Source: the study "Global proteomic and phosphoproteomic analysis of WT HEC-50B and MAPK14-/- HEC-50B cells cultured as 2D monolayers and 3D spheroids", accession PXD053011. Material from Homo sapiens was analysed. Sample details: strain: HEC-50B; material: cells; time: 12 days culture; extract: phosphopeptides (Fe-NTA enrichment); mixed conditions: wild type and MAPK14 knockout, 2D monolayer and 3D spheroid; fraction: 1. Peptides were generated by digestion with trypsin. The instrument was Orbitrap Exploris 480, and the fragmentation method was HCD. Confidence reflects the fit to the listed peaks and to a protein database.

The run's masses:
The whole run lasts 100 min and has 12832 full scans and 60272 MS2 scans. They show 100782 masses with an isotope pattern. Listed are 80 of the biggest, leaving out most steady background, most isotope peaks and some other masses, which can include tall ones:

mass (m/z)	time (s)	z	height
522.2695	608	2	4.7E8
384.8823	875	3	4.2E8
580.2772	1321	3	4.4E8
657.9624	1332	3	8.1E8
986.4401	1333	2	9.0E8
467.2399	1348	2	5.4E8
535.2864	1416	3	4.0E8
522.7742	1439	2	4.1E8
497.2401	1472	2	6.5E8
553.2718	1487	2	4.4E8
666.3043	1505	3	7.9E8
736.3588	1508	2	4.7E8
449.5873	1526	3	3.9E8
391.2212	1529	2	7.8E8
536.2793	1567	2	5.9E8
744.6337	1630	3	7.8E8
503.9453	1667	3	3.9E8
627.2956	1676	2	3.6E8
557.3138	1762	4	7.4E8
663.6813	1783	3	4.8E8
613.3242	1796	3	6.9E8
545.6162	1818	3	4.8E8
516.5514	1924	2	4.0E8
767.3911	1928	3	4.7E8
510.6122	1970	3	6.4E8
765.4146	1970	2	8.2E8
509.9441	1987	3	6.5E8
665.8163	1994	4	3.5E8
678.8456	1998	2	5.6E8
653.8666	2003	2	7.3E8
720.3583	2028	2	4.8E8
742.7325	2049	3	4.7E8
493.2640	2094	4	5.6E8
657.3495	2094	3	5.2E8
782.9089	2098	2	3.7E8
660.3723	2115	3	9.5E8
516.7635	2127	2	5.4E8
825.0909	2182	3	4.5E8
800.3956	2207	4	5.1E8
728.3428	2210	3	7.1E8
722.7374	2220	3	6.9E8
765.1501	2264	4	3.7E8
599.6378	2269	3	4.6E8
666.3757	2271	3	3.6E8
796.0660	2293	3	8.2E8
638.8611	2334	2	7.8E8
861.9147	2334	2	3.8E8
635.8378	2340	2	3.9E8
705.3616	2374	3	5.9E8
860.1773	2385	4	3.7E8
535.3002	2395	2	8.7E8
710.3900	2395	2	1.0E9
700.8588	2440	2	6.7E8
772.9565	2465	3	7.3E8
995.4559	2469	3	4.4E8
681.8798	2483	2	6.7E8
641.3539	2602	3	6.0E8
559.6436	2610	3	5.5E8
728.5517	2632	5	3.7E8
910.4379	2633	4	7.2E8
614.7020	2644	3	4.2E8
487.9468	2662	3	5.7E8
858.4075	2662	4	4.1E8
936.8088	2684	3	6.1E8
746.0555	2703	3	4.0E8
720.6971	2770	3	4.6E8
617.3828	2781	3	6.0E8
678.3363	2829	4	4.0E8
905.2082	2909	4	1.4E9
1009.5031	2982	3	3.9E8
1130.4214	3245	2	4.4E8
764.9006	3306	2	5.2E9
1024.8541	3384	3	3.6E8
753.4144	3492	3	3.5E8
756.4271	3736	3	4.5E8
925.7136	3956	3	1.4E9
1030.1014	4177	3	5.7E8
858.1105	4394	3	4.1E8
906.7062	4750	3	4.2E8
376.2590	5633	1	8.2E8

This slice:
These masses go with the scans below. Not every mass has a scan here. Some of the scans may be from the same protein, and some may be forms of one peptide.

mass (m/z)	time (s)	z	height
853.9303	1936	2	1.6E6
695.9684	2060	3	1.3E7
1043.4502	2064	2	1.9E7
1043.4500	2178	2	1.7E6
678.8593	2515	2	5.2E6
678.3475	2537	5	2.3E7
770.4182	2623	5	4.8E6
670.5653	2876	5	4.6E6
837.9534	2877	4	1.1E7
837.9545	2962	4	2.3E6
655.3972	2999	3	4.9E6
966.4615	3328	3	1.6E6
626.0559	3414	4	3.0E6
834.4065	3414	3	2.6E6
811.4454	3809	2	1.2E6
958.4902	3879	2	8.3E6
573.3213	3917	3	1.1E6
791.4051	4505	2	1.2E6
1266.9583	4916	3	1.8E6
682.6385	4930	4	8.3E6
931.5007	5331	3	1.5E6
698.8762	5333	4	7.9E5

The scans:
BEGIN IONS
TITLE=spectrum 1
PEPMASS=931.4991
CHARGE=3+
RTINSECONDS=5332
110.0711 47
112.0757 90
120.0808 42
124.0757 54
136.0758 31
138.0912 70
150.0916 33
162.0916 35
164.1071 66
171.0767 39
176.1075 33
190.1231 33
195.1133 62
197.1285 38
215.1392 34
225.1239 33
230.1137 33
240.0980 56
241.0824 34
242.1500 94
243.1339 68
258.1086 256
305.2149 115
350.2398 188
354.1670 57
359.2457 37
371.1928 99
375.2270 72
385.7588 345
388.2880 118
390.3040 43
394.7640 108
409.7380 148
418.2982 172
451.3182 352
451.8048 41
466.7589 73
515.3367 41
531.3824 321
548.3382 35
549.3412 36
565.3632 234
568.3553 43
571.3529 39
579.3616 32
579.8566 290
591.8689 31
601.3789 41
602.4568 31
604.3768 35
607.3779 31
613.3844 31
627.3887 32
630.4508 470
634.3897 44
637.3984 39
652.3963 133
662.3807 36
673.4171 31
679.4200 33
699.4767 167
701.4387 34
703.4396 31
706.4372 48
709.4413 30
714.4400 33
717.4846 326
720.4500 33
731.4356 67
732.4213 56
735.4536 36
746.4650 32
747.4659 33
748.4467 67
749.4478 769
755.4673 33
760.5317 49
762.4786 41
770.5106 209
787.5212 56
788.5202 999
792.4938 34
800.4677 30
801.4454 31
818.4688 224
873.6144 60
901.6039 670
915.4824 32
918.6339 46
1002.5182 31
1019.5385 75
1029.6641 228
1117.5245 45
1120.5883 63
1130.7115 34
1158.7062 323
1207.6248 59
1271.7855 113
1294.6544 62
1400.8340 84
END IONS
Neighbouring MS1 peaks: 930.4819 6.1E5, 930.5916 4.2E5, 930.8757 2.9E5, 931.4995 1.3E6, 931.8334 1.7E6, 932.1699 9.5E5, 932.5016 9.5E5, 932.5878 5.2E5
Peak assignments: 451.3182 is y1 +K(tmtpro); 565.3632 is y2 +N; 652.3963 is y3 +S; 749.4478 is y4 +P; 375.2270 is y4 2+; 1117.5245 is y7 +SNS(ph); 418.2982 is b1 +(tmtpro)-L; 531.3824 is b2 +L; 630.4508 is b3 +V; 717.4846 is b4 +S; 788.5202 is b5 +A; 901.6039 is b6 +L; 1029.6641 is b7 +Q; 1158.7062 is b8 +E; 1271.7855 is b9 +L; 1400.8340 is b10 +E; 548.3382 is y2-NH3; 634.3897 is y3-H2O; 731.4356 is y4-H2O; 732.4213 is y4-NH3; 818.4688 is y5-H3PO4; 409.7380 is y5-H3PO4 2+; 466.7589 is y6-H3PO4 2+; 1019.5385 is y7-H3PO4; 1120.5883 is y8-H3PO4; 1207.6248 is y9-H3PO4; 1294.6544 is y10-H3PO4; 699.4767 is b4-H2O; 770.5106 is b5-H2O; 390.3040 is a1; 602.4568 is a3; 873.6144 is a6; 1130.7115 is a8; 215.1392 is internal EL-CO; 225.1239 is internal EL-H2O; 230.1137 is internal QE-CO; 240.0980 is internal QE-H2O; 242.1500 is internal LQ; 243.1339 is internal EL; 258.1086 is internal QE; 371.1928 is internal LQE; 305.2149 is tag ion
Assignment: (tmtpro)-LLVSALQELESSTSNS(ph)PSNK(tmtpro) (good)
Source protein: Conserved oligomeric Golgi complex subunit 1 (COG1, Q8WTW3)

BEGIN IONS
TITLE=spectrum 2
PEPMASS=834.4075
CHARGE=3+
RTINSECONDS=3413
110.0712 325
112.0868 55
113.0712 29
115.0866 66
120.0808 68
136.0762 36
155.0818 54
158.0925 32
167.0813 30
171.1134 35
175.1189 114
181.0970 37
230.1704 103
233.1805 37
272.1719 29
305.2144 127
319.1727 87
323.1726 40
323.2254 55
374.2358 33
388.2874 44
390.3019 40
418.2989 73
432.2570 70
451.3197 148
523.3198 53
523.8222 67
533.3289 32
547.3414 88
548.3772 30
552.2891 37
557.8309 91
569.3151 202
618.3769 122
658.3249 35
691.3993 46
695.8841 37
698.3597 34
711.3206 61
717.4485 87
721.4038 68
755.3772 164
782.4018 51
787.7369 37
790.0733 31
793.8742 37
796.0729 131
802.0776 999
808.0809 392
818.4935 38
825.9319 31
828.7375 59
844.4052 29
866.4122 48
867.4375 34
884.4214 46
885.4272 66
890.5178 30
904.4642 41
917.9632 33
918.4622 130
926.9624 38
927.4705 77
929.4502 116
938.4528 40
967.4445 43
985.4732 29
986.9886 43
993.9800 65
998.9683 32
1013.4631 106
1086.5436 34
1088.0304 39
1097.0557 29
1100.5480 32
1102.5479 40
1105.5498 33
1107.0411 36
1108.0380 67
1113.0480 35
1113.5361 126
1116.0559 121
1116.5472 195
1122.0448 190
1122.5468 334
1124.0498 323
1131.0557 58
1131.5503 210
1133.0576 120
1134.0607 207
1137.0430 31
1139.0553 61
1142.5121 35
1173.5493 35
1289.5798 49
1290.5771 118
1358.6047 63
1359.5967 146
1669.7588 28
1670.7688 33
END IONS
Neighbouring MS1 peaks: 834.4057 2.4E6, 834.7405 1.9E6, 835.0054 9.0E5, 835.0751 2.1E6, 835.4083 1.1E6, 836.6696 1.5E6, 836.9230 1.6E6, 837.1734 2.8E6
Peak assignments: 175.1189 is y1 +R; 319.1727 is y3 +GS; 432.2570 is y4 +L; 569.3151 is y5 +H; 698.3597 is y6 +E; 755.3772 is y7 +G; 884.4214 is y8 +E; 1013.4631 is y9 +E; 1142.5121 is y10 +E; 1289.5798 is y11 +F; 418.2989 is b1 +(tmtpro)-L; 547.3414 is b2 +E; 618.3769 is b3 +A; 717.4485 is b4 +V; 818.4935 is b5 +T; 523.3198 is b7 2+ +AR; 158.0925 is y1-NH3; 552.2891 is y5-NH3; 866.4122 is y8-H2O; 1358.6047 is y12-H3PO4; 557.8309 is b8-H3PO4 2+; 695.8841 is b10-H3PO4 2+; 917.9632 is b14-H3PO4 2+; 390.3019 is a1; 110.0712 is imm(H); 112.0868 is imm(R-NH3); 120.0808 is imm(F); 305.2144 is tag ion; 523.8222 is b7 2+ 13C
Assignment: (tmtpro)-LEAVTARS(ph)FEEEGEHLGSR (firm)
Source protein: Oxysterol-binding protein-related protein 1 (OSBPL1A, Q9BXW6)

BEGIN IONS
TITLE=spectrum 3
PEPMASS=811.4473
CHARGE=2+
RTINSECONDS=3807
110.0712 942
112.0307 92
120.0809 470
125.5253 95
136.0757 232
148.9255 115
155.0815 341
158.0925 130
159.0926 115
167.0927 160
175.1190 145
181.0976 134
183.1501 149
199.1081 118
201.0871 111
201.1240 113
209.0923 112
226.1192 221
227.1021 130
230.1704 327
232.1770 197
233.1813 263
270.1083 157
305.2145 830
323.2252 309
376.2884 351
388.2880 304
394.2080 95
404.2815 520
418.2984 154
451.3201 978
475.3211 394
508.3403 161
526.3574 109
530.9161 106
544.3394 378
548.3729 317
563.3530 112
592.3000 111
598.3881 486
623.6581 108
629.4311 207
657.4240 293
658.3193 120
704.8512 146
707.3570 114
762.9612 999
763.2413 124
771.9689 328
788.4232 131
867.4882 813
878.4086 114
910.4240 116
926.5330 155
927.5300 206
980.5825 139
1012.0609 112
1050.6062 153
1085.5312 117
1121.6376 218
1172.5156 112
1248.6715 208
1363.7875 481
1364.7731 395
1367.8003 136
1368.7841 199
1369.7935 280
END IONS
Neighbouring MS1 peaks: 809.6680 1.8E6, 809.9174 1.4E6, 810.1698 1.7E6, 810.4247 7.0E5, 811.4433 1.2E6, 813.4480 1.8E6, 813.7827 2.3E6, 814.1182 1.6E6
Peak assignments: 451.3201 is y1 +K(tmtpro); 598.3881 is y2 +F; 867.4882 is y5 +PGD; 980.5825 is y6 +L; 404.2815 is b1 +(tmtpro)-V; 475.3211 is b2 +A; 544.3394 is b3-H3PO4; 657.4240 is b4-H3PO4; 926.5330 is b7-H3PO4; 376.2884 is a1; 270.1083 is internal PGD; 120.0809 is imm(F); 305.2145 is tag ion
Assignment: (tmtpro)-VAS(ph)LPGDFK(tmtpro) (firm)
Source protein: Retinoic acid-induced protein 1 (RAI1, Q7Z5J4)

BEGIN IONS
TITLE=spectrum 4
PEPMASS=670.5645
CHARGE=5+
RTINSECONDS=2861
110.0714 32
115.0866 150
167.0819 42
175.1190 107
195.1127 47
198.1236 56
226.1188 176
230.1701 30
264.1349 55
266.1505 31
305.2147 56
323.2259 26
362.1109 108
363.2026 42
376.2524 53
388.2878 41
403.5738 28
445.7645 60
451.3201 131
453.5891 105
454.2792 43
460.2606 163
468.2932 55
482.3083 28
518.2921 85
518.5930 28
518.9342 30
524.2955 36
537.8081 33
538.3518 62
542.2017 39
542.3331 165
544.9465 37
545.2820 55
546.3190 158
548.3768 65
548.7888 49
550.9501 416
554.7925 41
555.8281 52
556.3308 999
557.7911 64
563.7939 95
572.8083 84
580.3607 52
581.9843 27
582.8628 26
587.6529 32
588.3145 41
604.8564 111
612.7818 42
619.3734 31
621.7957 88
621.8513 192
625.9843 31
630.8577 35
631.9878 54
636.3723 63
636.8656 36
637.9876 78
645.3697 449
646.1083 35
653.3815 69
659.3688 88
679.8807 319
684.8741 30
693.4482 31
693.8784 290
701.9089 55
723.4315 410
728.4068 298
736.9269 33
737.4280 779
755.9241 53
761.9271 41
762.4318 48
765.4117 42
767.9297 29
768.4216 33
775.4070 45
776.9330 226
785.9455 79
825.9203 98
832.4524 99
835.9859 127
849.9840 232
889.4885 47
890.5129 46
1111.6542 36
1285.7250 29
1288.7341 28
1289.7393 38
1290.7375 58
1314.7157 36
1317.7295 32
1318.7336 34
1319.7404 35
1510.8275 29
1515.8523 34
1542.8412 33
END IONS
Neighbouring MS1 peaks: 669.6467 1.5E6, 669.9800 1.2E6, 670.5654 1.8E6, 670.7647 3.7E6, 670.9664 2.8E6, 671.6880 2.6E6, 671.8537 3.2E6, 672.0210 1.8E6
Peak assignments: 175.1190 is y1 +R; 454.2792 is y8 2+; 546.3190 is y10 2+ +PS; 1289.7393 is y12 +PT; 645.3697 is y12 2+; 825.9203 is y15 2+ +PPS(ph); 550.9501 is y15 3+; 625.9843 is y17 3+ +PQ; 376.2524 is b1 +(tmtpro)-A; 619.3734 is b4 +ATA; 1111.6542 is b9; 556.3308 is b9 2+; 604.8564 is b10 2+ +P; 653.3815 is b11 2+ +P; 701.9089 is b12 2+ +P; 737.4280 is b13 2+ +A; 849.9840 is b15 2+ +PQ; 890.5129 is y8-NH3; 445.7645 is y8-NH3 2+; 537.8081 is y10-NH3 2+; 679.8807 is y13-H3PO4 2+; 728.4068 is y14-H3PO4 2+; 776.9330 is y15-H3PO4 2+; 1288.7341 is b11-NH3; 195.1127 is internal PP; 198.1236 is internal PQ-CO; 226.1188 is internal PQ; 266.1505 is internal PPA; 362.1109 is internal PPS(ph); 363.2026 is internal PPAP; 468.2932 is internal RPTL; 588.3145 is internal PPPAPQ; 305.2147 is tag ion; 1290.7375 is y12 13C
Assignment: (tmtpro)-AATAARPPAPPPAPQPPS(ph)PTPSPPRPTLAR (firm)
Source protein: Proline-rich AKT1 substrate 1 (AKT1S1, Q96B36)

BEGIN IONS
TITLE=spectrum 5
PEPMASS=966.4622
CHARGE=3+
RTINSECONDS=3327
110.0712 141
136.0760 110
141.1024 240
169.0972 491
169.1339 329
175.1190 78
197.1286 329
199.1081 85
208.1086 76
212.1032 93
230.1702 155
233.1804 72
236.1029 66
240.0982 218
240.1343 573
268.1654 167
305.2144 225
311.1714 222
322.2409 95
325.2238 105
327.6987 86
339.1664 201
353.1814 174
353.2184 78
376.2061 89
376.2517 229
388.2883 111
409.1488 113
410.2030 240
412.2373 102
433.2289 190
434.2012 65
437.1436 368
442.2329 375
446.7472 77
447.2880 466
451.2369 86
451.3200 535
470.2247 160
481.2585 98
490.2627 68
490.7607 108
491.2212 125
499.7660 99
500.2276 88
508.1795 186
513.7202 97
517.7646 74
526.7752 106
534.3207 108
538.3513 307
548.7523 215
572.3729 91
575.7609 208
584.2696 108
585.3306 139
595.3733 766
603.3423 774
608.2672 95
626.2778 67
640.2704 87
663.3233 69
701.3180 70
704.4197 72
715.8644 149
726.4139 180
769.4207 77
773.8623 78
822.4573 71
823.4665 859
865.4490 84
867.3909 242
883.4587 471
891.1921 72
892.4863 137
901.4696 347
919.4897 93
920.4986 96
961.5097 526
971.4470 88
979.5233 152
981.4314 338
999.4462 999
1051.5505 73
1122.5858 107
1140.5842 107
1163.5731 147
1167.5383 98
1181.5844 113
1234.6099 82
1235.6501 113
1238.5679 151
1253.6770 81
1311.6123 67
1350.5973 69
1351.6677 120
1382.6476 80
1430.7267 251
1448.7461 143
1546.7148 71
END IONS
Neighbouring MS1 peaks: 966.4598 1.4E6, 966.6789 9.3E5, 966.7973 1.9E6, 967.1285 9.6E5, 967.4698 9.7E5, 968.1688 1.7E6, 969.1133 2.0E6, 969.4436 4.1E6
Peak assignments: 451.3200 is y1 +K(tmtpro); 538.3513 is y2 +S; 595.3733 is y3 +G; 726.4139 is y4 +M; 823.4665 is y5 +P; 412.2373 is y5 2+; 1350.5973 is y10; 1546.7148 is y12 +PV; 773.8623 is y12 2+; 376.2517 is b1 +(tmtpro)-A; 447.2880 is b2 +A; 534.3207 is b3 +S; 701.3180 is b4 +S(ph); 999.4462 is b7 +PSN; 1167.5383 is b9 +PA; 1238.5679 is b10 +A; 1351.6677 is b11 +L; 892.4863 is y6-H3PO4; 446.7472 is y6-H3PO4 2+; 979.5233 is y7-H3PO4; 490.2627 is y7-H3PO4 2+; 1181.5844 is y9-H3PO4; 1448.7461 is y12-H3PO4; 603.3423 is b4-H3PO4; 867.3909 is b6-H2O; 901.4696 is b7-H3PO4; 981.4314 is b7-H2O; 1253.6770 is b11-H3PO4; 971.4470 is a7; 141.1024 is internal PA-CO; 169.0972 is internal PA; 169.1339 is internal PV-CO; 197.1286 is internal PV; 212.1032 is internal NP; 240.1343 is internal PAA; 268.1654 is internal PVA; 353.2184 is internal PAAL; 470.2247 is internal PVASD; 305.2144 is tag ion
Assignment: (tmtpro)-AASS(ph)PSNPAALPVASDSS(ph)PMGSK(tmtpro) (firm)
Source protein: Retinoic acid-induced protein 1 (RAI1, Q7Z5J4)

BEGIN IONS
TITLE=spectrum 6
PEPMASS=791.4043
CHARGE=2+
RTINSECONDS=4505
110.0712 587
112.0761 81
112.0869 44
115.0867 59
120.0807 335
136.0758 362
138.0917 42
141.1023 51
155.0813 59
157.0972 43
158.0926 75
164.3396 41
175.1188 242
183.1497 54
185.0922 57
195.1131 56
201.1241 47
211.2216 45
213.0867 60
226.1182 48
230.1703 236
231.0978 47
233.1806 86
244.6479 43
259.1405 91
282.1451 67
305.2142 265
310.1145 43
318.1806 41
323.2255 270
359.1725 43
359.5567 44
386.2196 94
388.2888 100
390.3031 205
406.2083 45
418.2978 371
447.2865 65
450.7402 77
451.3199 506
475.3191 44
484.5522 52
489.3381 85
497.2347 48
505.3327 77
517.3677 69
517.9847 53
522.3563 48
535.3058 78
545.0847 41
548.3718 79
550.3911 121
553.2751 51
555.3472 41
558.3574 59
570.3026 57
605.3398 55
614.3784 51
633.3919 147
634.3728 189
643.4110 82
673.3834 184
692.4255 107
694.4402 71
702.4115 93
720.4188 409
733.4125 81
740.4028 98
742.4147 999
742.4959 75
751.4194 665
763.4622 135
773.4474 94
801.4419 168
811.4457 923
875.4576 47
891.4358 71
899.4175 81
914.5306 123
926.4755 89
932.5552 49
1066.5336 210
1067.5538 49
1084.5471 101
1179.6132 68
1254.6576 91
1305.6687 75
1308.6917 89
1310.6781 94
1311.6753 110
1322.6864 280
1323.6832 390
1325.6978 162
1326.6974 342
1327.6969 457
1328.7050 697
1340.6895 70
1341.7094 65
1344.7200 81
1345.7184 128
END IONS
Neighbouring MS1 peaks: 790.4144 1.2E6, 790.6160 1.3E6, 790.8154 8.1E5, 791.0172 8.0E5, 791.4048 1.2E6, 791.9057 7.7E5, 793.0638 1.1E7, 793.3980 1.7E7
Peak assignments: 175.1188 is y1 +R; 570.3026 is y4 +FFT; 740.4028 is y6 +GI; 811.4457 is y7 +A; 926.4755 is y8 +D; 418.2978 is b1 +(tmtpro)-L; 489.3381 is b2 +A; 899.4175 is b6; 158.0926 is y1-NH3; 259.1405 is y2-NH3; 406.2083 is y3-NH3; 553.2751 is y4-NH3; 1066.5336 is y10-H3PO4; 558.3574 is b3-H3PO4; 673.3834 is b4-H3PO4; 801.4419 is b6-H3PO4; 914.5306 is b7-H3PO4; 390.3031 is a1; 742.4147 is prec-H3PO4 2+; 318.1806 is internal GIF; 112.0869 is imm(R-NH3); 120.0807 is imm(F); 305.2142 is tag ion
Assignment: (tmtpro)-LAS(ph)DAGIFFTR (firm)
Source protein: Endophilin-B2 (SH3GLB2, Q9NR46)

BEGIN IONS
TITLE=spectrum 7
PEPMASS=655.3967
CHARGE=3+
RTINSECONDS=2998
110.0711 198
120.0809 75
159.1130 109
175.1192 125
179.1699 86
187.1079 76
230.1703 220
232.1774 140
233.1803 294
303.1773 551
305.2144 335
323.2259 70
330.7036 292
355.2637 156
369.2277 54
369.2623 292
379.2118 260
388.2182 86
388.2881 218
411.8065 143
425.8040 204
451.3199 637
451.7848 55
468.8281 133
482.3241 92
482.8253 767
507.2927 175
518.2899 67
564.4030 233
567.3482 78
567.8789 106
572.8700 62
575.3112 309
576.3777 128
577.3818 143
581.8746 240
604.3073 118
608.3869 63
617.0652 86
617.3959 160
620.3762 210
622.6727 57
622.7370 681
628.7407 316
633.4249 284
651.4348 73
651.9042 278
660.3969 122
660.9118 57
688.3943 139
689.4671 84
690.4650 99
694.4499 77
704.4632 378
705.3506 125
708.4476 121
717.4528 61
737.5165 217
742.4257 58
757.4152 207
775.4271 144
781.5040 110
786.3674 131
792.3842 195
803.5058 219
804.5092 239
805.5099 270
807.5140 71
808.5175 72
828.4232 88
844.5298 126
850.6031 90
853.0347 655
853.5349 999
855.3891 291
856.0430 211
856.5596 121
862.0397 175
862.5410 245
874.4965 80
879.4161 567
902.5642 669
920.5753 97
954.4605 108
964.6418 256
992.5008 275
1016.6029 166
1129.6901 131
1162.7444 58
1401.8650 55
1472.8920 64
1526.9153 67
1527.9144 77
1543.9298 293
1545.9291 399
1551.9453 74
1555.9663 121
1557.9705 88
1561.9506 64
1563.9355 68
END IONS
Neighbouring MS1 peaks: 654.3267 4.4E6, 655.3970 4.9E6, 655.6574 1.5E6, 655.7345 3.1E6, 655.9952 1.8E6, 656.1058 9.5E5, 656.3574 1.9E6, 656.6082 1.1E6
Peak assignments: 451.3199 is y1 +K(tmtpro); 564.4030 is y2 +L; 737.5165 is b1 +(tmtpro)-K(tmtpro); 369.2623 is b1 2+; 850.6031 is b2 +I; 425.8040 is b2 2+; 964.6418 is b3 +N; 482.8253 is b3 2+; 1162.7444 is b5 +PT; 581.8746 is b5 2+; 617.3959 is b6 2+ +A; 633.4249 is y3-H3PO4; 704.4632 is y4-H3PO4; 805.5099 is y5-H3PO4; 902.5642 is y6-H3PO4; 451.7848 is y6-H3PO4 2+; 1016.6029 is y7-H3PO4; 1129.6901 is y8-H3PO4; 572.8700 is b5-H2O 2+; 608.3869 is b6-H2O 2+; 651.9042 is b7-H3PO4 2+; 708.4476 is b8-H3PO4 2+; 622.7370 is prec-H3PO4 3+; 305.2144 is tag ion
Assignment: (tmtpro)-K(tmtpro)INPTAS(ph)LK(tmtpro) (firm)
Source protein: Formin-1 (FMN1, Q68DA7)

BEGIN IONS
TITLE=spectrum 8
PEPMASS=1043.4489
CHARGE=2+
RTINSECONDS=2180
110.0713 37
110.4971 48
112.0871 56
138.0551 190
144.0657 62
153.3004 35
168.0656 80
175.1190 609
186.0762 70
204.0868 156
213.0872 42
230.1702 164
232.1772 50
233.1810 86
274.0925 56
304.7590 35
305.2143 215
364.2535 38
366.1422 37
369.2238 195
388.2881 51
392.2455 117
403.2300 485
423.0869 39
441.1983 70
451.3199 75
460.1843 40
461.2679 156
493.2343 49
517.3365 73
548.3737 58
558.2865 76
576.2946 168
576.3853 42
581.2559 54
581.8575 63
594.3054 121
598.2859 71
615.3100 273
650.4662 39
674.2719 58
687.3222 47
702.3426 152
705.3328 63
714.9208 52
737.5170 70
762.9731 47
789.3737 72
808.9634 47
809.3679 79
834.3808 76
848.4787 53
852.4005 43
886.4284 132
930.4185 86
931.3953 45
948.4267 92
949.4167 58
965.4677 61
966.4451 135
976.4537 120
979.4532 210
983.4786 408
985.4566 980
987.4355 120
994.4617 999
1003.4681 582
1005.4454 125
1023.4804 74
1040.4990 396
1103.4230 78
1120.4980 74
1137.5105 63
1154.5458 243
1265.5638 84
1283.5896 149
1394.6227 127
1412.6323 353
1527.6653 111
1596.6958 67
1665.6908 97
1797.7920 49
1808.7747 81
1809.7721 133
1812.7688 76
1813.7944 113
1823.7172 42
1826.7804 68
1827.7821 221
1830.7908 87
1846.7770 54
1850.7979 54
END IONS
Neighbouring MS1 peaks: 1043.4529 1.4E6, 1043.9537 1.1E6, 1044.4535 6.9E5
Peak assignments: 175.1190 is y1 +R; 403.2300 is y3 +LD; 615.3100 is y5 +PD; 702.3426 is y6 +S; 789.3737 is y7 +S; 886.4284 is y8 +P; 983.4786 is y9 +P; 1040.4990 is y10 +G; 1154.5458 is y11 +N; 1283.5896 is y12 +E; 1412.6323 is y13 +E; 1527.6653 is y14 +D; 392.2455 is b1 +(tmtpro)-S; 674.2719 is b3 +S(ph)D; 1103.4230 is b7; 598.2859 is y5-NH3; 965.4677 is y9-H2O; 966.4451 is y9-NH3; 1023.4804 is y10-NH3; 1137.5105 is y11-NH3; 1394.6227 is y13-H2O; 461.2679 is b2-H3PO4; 576.2946 is b3-H3PO4; 705.3328 is b4-H3PO4; 834.3808 is b5-H3PO4; 948.4267 is b6-H3PO4; 1005.4454 is b7-H3PO4; 1813.7944 is b15-H3PO4; 364.2535 is a1; 994.4617 is prec-H3PO4 2+; 213.0872 is internal PD; 441.1983 is internal PDLD; 581.2559 is internal PPSSPD; 112.0871 is imm(R-NH3); 305.2143 is tag ion
Assignment: (tmtpro)-SS(ph)DEENGPPSSPDLDR (firm)
Source protein: Proline-rich AKT1 substrate 1 (AKT1S1, Q96B36)

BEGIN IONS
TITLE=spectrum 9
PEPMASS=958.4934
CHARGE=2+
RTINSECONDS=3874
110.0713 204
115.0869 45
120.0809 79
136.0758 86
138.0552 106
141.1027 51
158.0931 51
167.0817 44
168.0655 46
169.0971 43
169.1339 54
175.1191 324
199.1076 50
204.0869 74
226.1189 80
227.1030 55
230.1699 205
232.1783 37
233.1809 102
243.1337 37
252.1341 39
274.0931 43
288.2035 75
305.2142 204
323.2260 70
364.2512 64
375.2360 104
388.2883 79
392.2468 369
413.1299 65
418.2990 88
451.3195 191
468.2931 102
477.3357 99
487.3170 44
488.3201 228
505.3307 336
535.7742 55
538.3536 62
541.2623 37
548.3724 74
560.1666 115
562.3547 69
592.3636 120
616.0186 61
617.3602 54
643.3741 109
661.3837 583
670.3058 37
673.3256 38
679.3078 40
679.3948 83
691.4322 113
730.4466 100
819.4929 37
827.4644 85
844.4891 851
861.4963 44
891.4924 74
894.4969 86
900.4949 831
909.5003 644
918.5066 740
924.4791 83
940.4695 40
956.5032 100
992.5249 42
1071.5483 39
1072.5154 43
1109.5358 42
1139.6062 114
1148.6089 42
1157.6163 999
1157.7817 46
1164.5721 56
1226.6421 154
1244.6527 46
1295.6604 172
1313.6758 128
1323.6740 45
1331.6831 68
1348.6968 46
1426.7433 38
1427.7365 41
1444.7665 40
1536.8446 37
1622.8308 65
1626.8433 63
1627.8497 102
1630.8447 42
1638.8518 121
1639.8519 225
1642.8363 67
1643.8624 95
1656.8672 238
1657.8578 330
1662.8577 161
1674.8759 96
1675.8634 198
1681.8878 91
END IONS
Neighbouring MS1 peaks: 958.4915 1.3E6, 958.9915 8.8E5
Peak assignments: 175.1191 is y1 +R; 288.2035 is y2 +L; 375.2360 is y3 +S; 488.3201 is y4 +L; 617.3602 is y5 +E; 730.4466 is y6 +L; 844.4891 is y7 +N; 1157.6163 is y10 +PTD; 392.2468 is b1 +(tmtpro)-S; 505.3307 is b2 +L; 592.3636 is b3 +S; 158.0931 is y1-NH3; 827.4644 is y7-NH3; 1139.6062 is y10-H2O; 1226.6421 is y11-H3PO4; 1313.6758 is y12-H3PO4; 1426.7433 is y13-H3PO4; 487.3170 is b2-H2O; 661.3837 is b4-H3PO4; 364.2512 is a1; 477.3357 is a2; 909.5003 is prec-H3PO4 2+; 199.1076 is internal PT; 243.1337 is internal LE; 541.2623 is internal PTDNL; 670.3058 is internal PTDNLE; 305.2142 is tag ion; 1427.7365 is y13-H3PO4 13C
Assignment: (tmtpro)-SLSS(ph)PTDNLELSLR (firm)
Source protein: ARF GTPase-activating protein GIT1 (GIT1, Q9Y2X7)

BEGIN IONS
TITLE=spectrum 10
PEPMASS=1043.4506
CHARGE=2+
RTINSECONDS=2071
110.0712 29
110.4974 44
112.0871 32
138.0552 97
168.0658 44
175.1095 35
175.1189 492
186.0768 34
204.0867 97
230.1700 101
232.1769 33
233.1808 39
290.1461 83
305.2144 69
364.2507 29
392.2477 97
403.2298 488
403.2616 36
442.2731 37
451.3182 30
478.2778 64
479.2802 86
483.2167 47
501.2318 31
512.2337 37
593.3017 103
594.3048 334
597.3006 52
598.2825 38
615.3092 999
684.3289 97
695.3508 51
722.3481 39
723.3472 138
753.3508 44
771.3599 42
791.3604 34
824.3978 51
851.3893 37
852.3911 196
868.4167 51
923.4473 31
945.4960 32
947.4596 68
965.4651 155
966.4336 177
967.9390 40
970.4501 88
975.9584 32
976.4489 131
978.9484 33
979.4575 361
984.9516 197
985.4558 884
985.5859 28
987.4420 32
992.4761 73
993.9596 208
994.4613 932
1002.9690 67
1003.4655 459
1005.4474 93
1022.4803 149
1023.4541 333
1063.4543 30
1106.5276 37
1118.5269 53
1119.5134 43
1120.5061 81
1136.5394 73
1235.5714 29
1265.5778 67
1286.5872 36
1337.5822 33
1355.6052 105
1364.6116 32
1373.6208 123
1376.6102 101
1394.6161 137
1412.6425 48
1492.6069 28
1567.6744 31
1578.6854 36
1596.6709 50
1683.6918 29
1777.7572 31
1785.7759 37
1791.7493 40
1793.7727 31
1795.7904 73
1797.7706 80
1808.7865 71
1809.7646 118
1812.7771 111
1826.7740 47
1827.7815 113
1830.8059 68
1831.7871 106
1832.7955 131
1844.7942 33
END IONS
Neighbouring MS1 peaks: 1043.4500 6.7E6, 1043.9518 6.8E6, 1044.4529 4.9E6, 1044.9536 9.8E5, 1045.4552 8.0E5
The same precursor as scan 8, but 2 min earlier. A modification may sit on another residue here, which would move the fragments between the two sites. Recurring here: scan 8's b1, y1, y3 and y5.
Peak assignments: 175.1189 is y1 +R; 290.1461 is y2 +D; 403.2298 is y3 +L; 615.3092 is y5 +PD; 1063.4543 is y9; 1492.6069 is y13; 392.2477 is b1 +(tmtpro)-S; 479.2802 is b2 +S; 594.3048 is b3 +D; 723.3472 is b4 +E; 852.3911 is b5 +E; 966.4336 is b6 +N; 1023.4541 is b7 +G; 1120.5061 is b8 +P; 501.2318 is y4-NH3; 597.3006 is y5-H2O; 598.2825 is y5-NH3; 684.3289 is y6-H3PO4; 771.3599 is y7-H3PO4; 868.4167 is y8-H3PO4; 965.4651 is y9-H3PO4; 1136.5394 is y11-H3PO4; 1265.5778 is y12-H3PO4; 1394.6161 is y13-H3PO4; 1596.6709 is y15-H3PO4; 1005.4474 is b7-H2O; 1286.5872 is b10-H2O; 1373.6208 is b11-H3PO4; 364.2507 is a1; 695.3508 is a4; 824.3978 is a5; 994.4613 is prec-H3PO4 2+; 112.0871 is imm(R-NH3); 305.2144 is tag ion
Assignment: (tmtpro)-SSDEENGPPSS(ph)PDLDR (good)
Source protein: Proline-rich AKT1 substrate 1 (AKT1S1, Q96B36)

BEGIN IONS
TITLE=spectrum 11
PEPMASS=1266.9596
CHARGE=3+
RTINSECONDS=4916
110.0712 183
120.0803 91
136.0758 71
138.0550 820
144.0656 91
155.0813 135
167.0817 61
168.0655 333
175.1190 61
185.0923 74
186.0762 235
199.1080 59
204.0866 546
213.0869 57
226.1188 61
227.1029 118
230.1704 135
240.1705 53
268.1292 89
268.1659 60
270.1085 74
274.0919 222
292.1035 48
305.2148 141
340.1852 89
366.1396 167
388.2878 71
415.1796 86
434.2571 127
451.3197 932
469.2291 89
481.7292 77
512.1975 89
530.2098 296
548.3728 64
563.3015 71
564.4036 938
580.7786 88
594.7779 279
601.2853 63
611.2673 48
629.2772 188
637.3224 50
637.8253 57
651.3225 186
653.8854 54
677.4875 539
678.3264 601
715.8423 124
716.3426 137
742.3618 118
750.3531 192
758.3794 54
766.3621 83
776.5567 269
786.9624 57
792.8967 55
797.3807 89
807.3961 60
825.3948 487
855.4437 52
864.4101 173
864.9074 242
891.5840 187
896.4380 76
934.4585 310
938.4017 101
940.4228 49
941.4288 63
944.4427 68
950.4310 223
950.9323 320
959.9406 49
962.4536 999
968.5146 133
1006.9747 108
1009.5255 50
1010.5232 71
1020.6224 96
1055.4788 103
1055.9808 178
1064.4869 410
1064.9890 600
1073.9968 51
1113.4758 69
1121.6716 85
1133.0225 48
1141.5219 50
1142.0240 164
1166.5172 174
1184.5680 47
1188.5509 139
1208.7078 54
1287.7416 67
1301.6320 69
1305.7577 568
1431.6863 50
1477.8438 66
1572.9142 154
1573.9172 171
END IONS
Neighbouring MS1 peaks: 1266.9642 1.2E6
Peak assignments: 451.3197 is y1 +K(tmtpro); 564.4036 is y2 +L; 677.4875 is y3 +I; 776.5567 is y4 +V; 891.5840 is y5 +D; 1020.6224 is y6 +E; 1121.6716 is y7 +T; 1208.7078 is y8 +S; 1305.7577 is y9 +P; 1572.9142 is y12 +PGL; 786.9624 is y12 2+; 434.2571 is b1 +(tmtpro)-E; 563.3015 is b2 +E; 678.3264 is b3 +D; 825.3948 is b4 +F; 962.4536 is b5 +H; 481.7292 is b5 2+; 1188.5509 is b7 +PE; 594.7779 is b7 2+; 1301.6320 is b8 +L; 651.3225 is b8 2+; 715.8423 is b9 2+ +E; 1113.4758 is b16 2+; 1287.7416 is y9-H2O; 944.4427 is b5-H2O; 750.3531 is b10-H3PO4 2+; 864.4101 is b12-H3PO4 2+; 950.4310 is b14-H3PO4 2+; 1006.9747 is b15-H3PO4 2+; 1064.4869 is b16-H3PO4 2+; 1141.5219 is b18-H3PO4 2+; 934.4585 is a5; 155.0813 is internal PG; 167.0817 is internal PS-H2O; 185.0923 is internal PS; 199.1080 is internal PE-CO; 213.0869 is internal DP; 227.1029 is internal PE; 268.1659 is internal PGL; 270.1085 is internal DPG; 340.1852 is internal PEL; 415.1796 is internal PSTE; 469.2291 is internal PELE; 530.2098 is internal PSTED; 629.2772 is internal PSTEDV; 110.0712 is imm(H); 120.0803 is imm(F); 305.2148 is tag ion; 716.3426 is b9 2+ 13C; 864.9074 is b12-H3PO4 2+ 13C; 950.9323 is b14-H3PO4 2+ 13C; 1064.9890 is b16-H3PO4 2+ 13C; 1142.0240 is b18-H3PO4 2+ 13C; 1573.9172 is y12 13C
Assignment: (tmtpro)-EEDFHPELES(ph)LDGDLDPGLPSTEDVILK(tmtpro) with an M+1 precursor (firm)
Source protein: ARF GTPase-activating protein GIT1 (GIT1, Q9Y2X7)

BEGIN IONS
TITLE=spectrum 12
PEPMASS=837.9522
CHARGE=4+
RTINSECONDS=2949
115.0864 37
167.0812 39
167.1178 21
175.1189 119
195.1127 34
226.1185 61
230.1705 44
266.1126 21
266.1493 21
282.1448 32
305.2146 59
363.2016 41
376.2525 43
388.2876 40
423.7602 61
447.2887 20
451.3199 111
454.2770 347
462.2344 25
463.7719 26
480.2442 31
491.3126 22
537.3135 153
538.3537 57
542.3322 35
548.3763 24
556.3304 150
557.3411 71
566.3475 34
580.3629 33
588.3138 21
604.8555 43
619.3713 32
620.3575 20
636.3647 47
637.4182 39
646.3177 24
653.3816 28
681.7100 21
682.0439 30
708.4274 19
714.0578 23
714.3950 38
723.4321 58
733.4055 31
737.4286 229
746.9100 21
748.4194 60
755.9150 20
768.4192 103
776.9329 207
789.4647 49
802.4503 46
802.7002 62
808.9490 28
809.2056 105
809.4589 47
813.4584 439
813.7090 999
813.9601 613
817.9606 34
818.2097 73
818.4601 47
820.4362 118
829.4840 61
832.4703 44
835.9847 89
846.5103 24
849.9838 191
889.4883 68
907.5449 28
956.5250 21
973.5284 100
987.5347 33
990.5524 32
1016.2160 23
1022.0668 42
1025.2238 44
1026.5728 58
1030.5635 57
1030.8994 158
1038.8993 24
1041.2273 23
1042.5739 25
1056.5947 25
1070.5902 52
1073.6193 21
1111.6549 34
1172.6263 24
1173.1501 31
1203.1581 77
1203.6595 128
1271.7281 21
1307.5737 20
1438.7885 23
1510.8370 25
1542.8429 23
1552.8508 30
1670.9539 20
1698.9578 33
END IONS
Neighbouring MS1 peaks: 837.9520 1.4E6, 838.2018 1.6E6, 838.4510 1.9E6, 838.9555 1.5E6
Same neutral mass as scan 4, in a different charge state. A modification may sit on another residue here, which would move the fragments between the two sites. Shared peaks include scan 4's b9, b9 2+, b10 2+, b11 2+, b13 2+, b15 2+, y1 and y8 2+.
Peak assignments: 175.1189 is y1 +R; 557.3411 is y5; 907.5449 is y8 +PPR; 454.2770 is y8 2+; 376.2525 is b1 +(tmtpro)-A; 447.2887 is b2 +A; 619.3713 is b4 +TA; 846.5103 is b6 +AR; 423.7602 is b6 2+; 1111.6549 is b9 +PPA; 556.3304 is b9 2+; 604.8555 is b10 2+ +P; 653.3816 is b11 2+ +P; 737.4286 is b13 2+ +PA; 1698.9578 is b15 +PQ; 849.9838 is b15 2+; 990.5524 is b18 2+ +PPS; 1073.6193 is y10-H3PO4; 537.3135 is y10-H3PO4 2+; 1271.7281 is y12-H3PO4; 636.3647 is y12-H3PO4 2+; 1552.8508 is y15-H3PO4; 776.9329 is y15-H3PO4 2+; 973.5284 is y19-H3PO4 2+; 1022.0668 is y20-H3PO4 2+; 1070.5902 is y21-H3PO4 2+; 1203.1581 is y24-H3PO4 2+; 829.4840 is b6-NH3; 463.7719 is b7-NH3 2+; 1030.5635 is b19-NH3 2+; 813.4584 is prec-H3PO4 4+; 266.1493 is internal PPA; 282.1448 is internal PPS; 363.2016 is internal PPAP; 480.2442 is internal PPSPT; 588.3138 is internal PPPAPQ; 305.2146 is tag ion; 813.7090 is prec-H3PO4 4+ 13C; 813.9601 is prec-H3PO4 4+ 13C2; 1203.6595 is y24-H3PO4 2+ 13C
Assignment: (tmtpro)-AATAARPPAPPPAPQPPSPTPS(ph)PPRPTLAR (good)
Source protein: Proline-rich AKT1 substrate 1 (AKT1S1, Q96B36)

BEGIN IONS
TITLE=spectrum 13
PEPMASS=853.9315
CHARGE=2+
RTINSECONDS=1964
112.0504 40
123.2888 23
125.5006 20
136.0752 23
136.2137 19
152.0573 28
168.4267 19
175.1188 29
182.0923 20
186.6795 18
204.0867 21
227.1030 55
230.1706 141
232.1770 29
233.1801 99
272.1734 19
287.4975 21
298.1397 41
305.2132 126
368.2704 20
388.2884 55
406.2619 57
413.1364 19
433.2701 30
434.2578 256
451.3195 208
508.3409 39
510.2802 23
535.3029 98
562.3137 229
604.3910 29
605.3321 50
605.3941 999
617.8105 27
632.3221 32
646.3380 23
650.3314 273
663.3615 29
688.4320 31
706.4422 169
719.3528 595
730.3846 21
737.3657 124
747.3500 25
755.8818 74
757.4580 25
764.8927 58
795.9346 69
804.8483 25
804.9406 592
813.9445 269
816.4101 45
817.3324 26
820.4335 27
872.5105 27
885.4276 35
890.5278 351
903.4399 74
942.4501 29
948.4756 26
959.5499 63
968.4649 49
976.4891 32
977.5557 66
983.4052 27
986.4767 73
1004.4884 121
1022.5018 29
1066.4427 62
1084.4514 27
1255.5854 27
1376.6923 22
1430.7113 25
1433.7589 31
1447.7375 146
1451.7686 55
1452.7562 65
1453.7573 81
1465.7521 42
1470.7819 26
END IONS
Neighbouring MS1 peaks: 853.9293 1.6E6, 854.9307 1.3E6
Peak assignments: 451.3195 is y1 +K(tmtpro); 508.3409 is y2 +G; 605.3941 is y3 +P; 706.4422 is y4 +T; 890.5278 is y6 +PS; 434.2578 is b1 +(tmtpro)-E; 535.3029 is b2 +T; 650.3314 is b3 +D; 817.3324 is b4 +S(ph); 688.4320 is y4-H2O; 872.5105 is y6-H2O; 959.5499 is y7-H3PO4; 1255.5854 is y9-H2O; 632.3221 is b3-H2O; 719.3528 is b4-H3PO4; 816.4101 is b5-H3PO4; 903.4399 is b6-H3PO4; 983.4052 is b6-H2O; 1004.4884 is b7-H3PO4; 1084.4514 is b7-H2O; 406.2619 is a1; 804.9406 is prec-H3PO4 2+; 305.2132 is tag ion
Assignment: (tmtpro)-ETDS(ph)PSTPGK(tmtpro) (firm)
Source protein: Retinoic acid-induced protein 1 (RAI1, Q7Z5J4)

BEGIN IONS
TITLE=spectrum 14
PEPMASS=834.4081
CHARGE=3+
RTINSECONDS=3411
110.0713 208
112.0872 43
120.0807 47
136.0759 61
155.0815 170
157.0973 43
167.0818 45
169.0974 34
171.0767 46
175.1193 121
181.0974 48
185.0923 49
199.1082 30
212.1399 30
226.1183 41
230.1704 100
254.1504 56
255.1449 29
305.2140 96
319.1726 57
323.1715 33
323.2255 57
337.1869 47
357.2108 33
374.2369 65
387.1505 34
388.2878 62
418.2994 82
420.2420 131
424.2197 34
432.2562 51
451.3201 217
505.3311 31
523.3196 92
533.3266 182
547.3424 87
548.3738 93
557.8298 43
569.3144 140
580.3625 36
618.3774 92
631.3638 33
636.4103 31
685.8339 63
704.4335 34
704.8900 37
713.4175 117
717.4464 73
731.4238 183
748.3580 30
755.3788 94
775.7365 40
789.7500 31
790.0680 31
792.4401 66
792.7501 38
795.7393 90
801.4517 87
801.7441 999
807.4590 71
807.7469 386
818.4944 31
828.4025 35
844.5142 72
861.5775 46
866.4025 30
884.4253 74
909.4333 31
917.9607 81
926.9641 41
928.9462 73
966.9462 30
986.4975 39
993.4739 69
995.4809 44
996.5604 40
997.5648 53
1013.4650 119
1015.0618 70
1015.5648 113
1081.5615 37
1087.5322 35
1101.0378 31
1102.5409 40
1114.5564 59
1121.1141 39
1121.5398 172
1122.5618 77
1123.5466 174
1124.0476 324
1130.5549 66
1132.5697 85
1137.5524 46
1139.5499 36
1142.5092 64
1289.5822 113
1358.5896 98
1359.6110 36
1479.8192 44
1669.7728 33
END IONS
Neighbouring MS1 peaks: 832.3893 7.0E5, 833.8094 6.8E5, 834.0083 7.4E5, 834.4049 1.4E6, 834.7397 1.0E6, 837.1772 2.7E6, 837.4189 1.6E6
The same precursor as scan 2 and at about the same time. Recurring here: that scan's y3, y4, y5, y7, y8, y9, y10 and y11.
Peak assignments: 175.1193 is y1 +R; 319.1726 is y3 +GS; 432.2562 is y4 +L; 569.3144 is y5 +H; 755.3788 is y7 +GE; 884.4253 is y8 +E; 1013.4650 is y9 +E; 1142.5092 is y10 +E; 1289.5822 is y11 +F; 418.2994 is b1 +(tmtpro)-L; 547.3424 is b2 +E; 618.3774 is b3 +A; 717.4464 is b4 +V; 818.4944 is b5 +T; 523.3196 is b7 2+ +AR; 966.9462 is b14 2+; 1358.5896 is y12-H3PO4; 928.9462 is y17-H3PO4 2+; 993.4739 is y18-H3PO4 2+; 557.8298 is b8-H3PO4 2+; 631.3638 is b9-H3PO4 2+; 917.9607 is b14-H3PO4 2+; 986.4975 is b15-H3PO4 2+; 801.7441 is prec-H3PO4 3+; 828.4025 is prec-H2O 3+; 110.0713 is imm(H); 112.0872 is imm(R-NH3); 120.0807 is imm(F); 305.2140 is tag ion
Assignment: (tmtpro)-LEAVTARS(ph)FEEEGEHLGSR (firm)
Source protein: Oxysterol-binding protein-related protein 1 (OSBPL1A, Q9BXW6)

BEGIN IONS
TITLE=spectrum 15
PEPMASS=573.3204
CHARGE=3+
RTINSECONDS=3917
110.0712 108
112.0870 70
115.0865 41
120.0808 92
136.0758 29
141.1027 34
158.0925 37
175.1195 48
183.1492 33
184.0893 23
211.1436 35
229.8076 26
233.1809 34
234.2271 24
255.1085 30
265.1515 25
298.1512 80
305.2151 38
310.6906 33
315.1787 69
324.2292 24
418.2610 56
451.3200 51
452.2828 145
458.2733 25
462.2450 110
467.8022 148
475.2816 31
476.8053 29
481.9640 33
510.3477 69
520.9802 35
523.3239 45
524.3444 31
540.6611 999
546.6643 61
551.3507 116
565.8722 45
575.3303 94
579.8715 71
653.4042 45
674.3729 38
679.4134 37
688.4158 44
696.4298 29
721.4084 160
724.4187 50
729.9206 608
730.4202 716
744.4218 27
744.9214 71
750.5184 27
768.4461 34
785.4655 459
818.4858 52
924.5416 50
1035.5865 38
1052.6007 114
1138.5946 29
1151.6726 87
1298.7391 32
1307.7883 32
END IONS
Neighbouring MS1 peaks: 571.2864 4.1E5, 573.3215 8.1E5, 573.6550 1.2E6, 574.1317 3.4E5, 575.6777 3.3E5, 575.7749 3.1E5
Peak assignments: 175.1195 is y1 +R; 452.2828 is b1 +(tmtpro)-F; 551.3507 is b2 +V; 679.4134 is b3 +Q; 418.2610 is b4 2+ +R; 523.3239 is b6 2+ +PL; 579.8715 is b7 2+ +L; 653.4042 is b8 2+ +F; 158.0925 is y1-NH3; 315.1787 is y3-H3PO4; 462.2450 is y4-H3PO4; 575.3303 is y5-H3PO4; 688.4158 is y6-H3PO4; 785.4655 is y7-H3PO4; 818.4858 is b4-NH3; 458.2733 is b5-NH3 2+; 540.6611 is prec-H3PO4 3+; 183.1492 is internal PL-CO; 211.1436 is internal PL; 324.2292 is internal PLL; 112.0870 is imm(R-NH3); 120.0808 is imm(F); 305.2151 is tag ion
Assignment: (tmtpro)-FVQRPLLFAS(ph)R (firm)
Source protein: G-protein coupled receptor 39 (GPR39, O43194)

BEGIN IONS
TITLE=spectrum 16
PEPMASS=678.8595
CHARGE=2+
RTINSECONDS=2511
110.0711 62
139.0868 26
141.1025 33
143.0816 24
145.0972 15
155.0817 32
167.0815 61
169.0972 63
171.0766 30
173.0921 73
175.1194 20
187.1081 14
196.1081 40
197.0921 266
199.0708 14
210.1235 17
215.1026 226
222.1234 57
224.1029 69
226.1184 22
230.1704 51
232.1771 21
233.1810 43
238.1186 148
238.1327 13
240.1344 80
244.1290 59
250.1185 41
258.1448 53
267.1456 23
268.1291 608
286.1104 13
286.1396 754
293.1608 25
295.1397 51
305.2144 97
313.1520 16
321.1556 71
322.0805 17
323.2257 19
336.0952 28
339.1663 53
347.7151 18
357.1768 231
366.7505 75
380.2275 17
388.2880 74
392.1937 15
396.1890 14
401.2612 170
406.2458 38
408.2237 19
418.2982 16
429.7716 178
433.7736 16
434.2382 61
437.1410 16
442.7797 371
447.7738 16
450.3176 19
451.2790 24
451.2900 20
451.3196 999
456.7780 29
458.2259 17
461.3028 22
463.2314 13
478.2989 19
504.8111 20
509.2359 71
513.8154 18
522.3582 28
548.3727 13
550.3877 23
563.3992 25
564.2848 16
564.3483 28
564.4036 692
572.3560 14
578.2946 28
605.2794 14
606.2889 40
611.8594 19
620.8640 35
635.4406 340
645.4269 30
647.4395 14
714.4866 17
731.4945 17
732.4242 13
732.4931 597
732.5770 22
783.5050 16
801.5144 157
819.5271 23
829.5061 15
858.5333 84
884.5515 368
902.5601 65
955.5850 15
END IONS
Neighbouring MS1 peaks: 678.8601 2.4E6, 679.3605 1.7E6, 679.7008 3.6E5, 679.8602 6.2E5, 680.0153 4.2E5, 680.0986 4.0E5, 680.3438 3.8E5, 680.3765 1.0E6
Peak assignments: 451.3196 is y1 +K(tmtpro); 564.4036 is y2 +L; 635.4406 is y3 +A; 732.4931 is y4 +P; 215.1026 is b2 +(ac)-AT; 286.1396 is b3 +A; 357.1768 is b4 +A; 458.2259 is b5 +T; 714.4866 is y4-H2O; 801.5144 is y5-H3PO4; 401.2612 is y5-H3PO4 2+; 902.5601 is y6-H3PO4; 197.0921 is b2-H2O; 268.1291 is b3-H2O; 339.1663 is b4-H2O; 187.1081 is a2; 258.1448 is a3; 141.1025 is internal PA-CO; 143.0816 is internal AA; 145.0972 is internal TA-CO; 155.0817 is internal TA-H2O; 169.0972 is internal PA; 173.0921 is internal TA; 226.1184 is internal TAA-H2O; 244.1290 is internal TAA; 336.0952 is internal S(ph)PA; 437.1410 is internal ATS(ph)P; 305.2144 is tag ion
Assignment: (ac)-ATAATS(ph)PALK(tmtpro) (firm)
Source protein: Conserved oligomeric Golgi complex subunit 1 (COG1, Q8WTW3)

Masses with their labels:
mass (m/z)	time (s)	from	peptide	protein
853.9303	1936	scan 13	(tmtpro)-ETDS(ph)PSTPGK(tmtpro)	RAI1
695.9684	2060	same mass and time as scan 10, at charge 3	(tmtpro)-SSDEENGPPSS(ph)PDLDR	AKT1S1
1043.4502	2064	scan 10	(tmtpro)-SSDEENGPPSS(ph)PDLDR	AKT1S1
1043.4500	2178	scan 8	(tmtpro)-SS(ph)DEENGPPSSPDLDR	AKT1S1
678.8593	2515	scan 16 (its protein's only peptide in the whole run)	(ac)-ATAATS(ph)PALK(tmtpro)	COG1 (rests on one peptide)
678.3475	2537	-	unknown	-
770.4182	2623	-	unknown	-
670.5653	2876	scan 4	(tmtpro)-AATAARPPAPPPAPQPPS(ph)PTPSPPRPTLAR	AKT1S1
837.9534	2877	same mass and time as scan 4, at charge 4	(tmtpro)-AATAARPPAPPPAPQPPS(ph)PTPSPPRPTLAR	AKT1S1
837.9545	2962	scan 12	(tmtpro)-AATAARPPAPPPAPQPPSPTPS(ph)PPRPTLAR	AKT1S1
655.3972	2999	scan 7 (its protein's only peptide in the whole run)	(tmtpro)-K(tmtpro)INPTAS(ph)LK(tmtpro)	FMN1 (rests on one peptide)
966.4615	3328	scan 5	(tmtpro)-AASS(ph)PSNPAALPVASDSS(ph)PMGSK(tmtpro)	RAI1
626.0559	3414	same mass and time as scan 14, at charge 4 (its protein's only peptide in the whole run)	(tmtpro)-LEAVTARS(ph)FEEEGEHLGSR	OSBPL1A (rests on one peptide)
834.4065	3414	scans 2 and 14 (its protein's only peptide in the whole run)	(tmtpro)-LEAVTARS(ph)FEEEGEHLGSR	OSBPL1A (rests on one peptide)
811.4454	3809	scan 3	(tmtpro)-VAS(ph)LPGDFK(tmtpro)	RAI1
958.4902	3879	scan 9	(tmtpro)-SLSS(ph)PTDNLELSLR	GIT1
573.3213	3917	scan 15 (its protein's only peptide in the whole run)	(tmtpro)-FVQRPLLFAS(ph)R	GPR39 (rests on one peptide)
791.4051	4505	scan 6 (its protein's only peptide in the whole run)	(tmtpro)-LAS(ph)DAGIFFTR	SH3GLB2 (rests on one peptide)
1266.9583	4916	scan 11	(tmtpro)-EEDFHPELES(ph)LDGDLDPGLPSTEDVILK(tmtpro) with an M+1 precursor	GIT1
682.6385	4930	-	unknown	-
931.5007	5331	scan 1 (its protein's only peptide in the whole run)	(tmtpro)-LLVSALQELESSTSNS(ph)PSNK(tmtpro)	COG1 (rests on one peptide)
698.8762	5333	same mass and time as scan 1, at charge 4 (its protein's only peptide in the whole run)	(tmtpro)-LLVSALQELESSTSNS(ph)PSNK(tmtpro)	COG1 (rests on one peptide)

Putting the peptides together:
- Scans 1 and 16: 2 peptides of Conserved oligomeric Golgi complex subunit 1 (COG1, Q8WTW3). These scans cover residues 2-11 and 444-463 of its 980 residues.
- Scans 3, 5 and 13: 3 peptides of Retinoic acid-induced protein 1 (RAI1, Q7Z5J4). These scans cover residues 803-811, 1105-1127 and 1130-1139 of its 1906 residues.
- Scans 4, 8, 10 and 12: 2 peptides of Proline-rich AKT1 substrate 1 (AKT1S1, Q96B36). These scans cover residues 71-100 and 202-217 of its 256 residues.
- Scans 9 and 11: 2 peptides of ARF GTPase-activating protein GIT1 (GIT1, Q9Y2X7). These scans cover residues 359-372 and 621-648 of its 761 residues.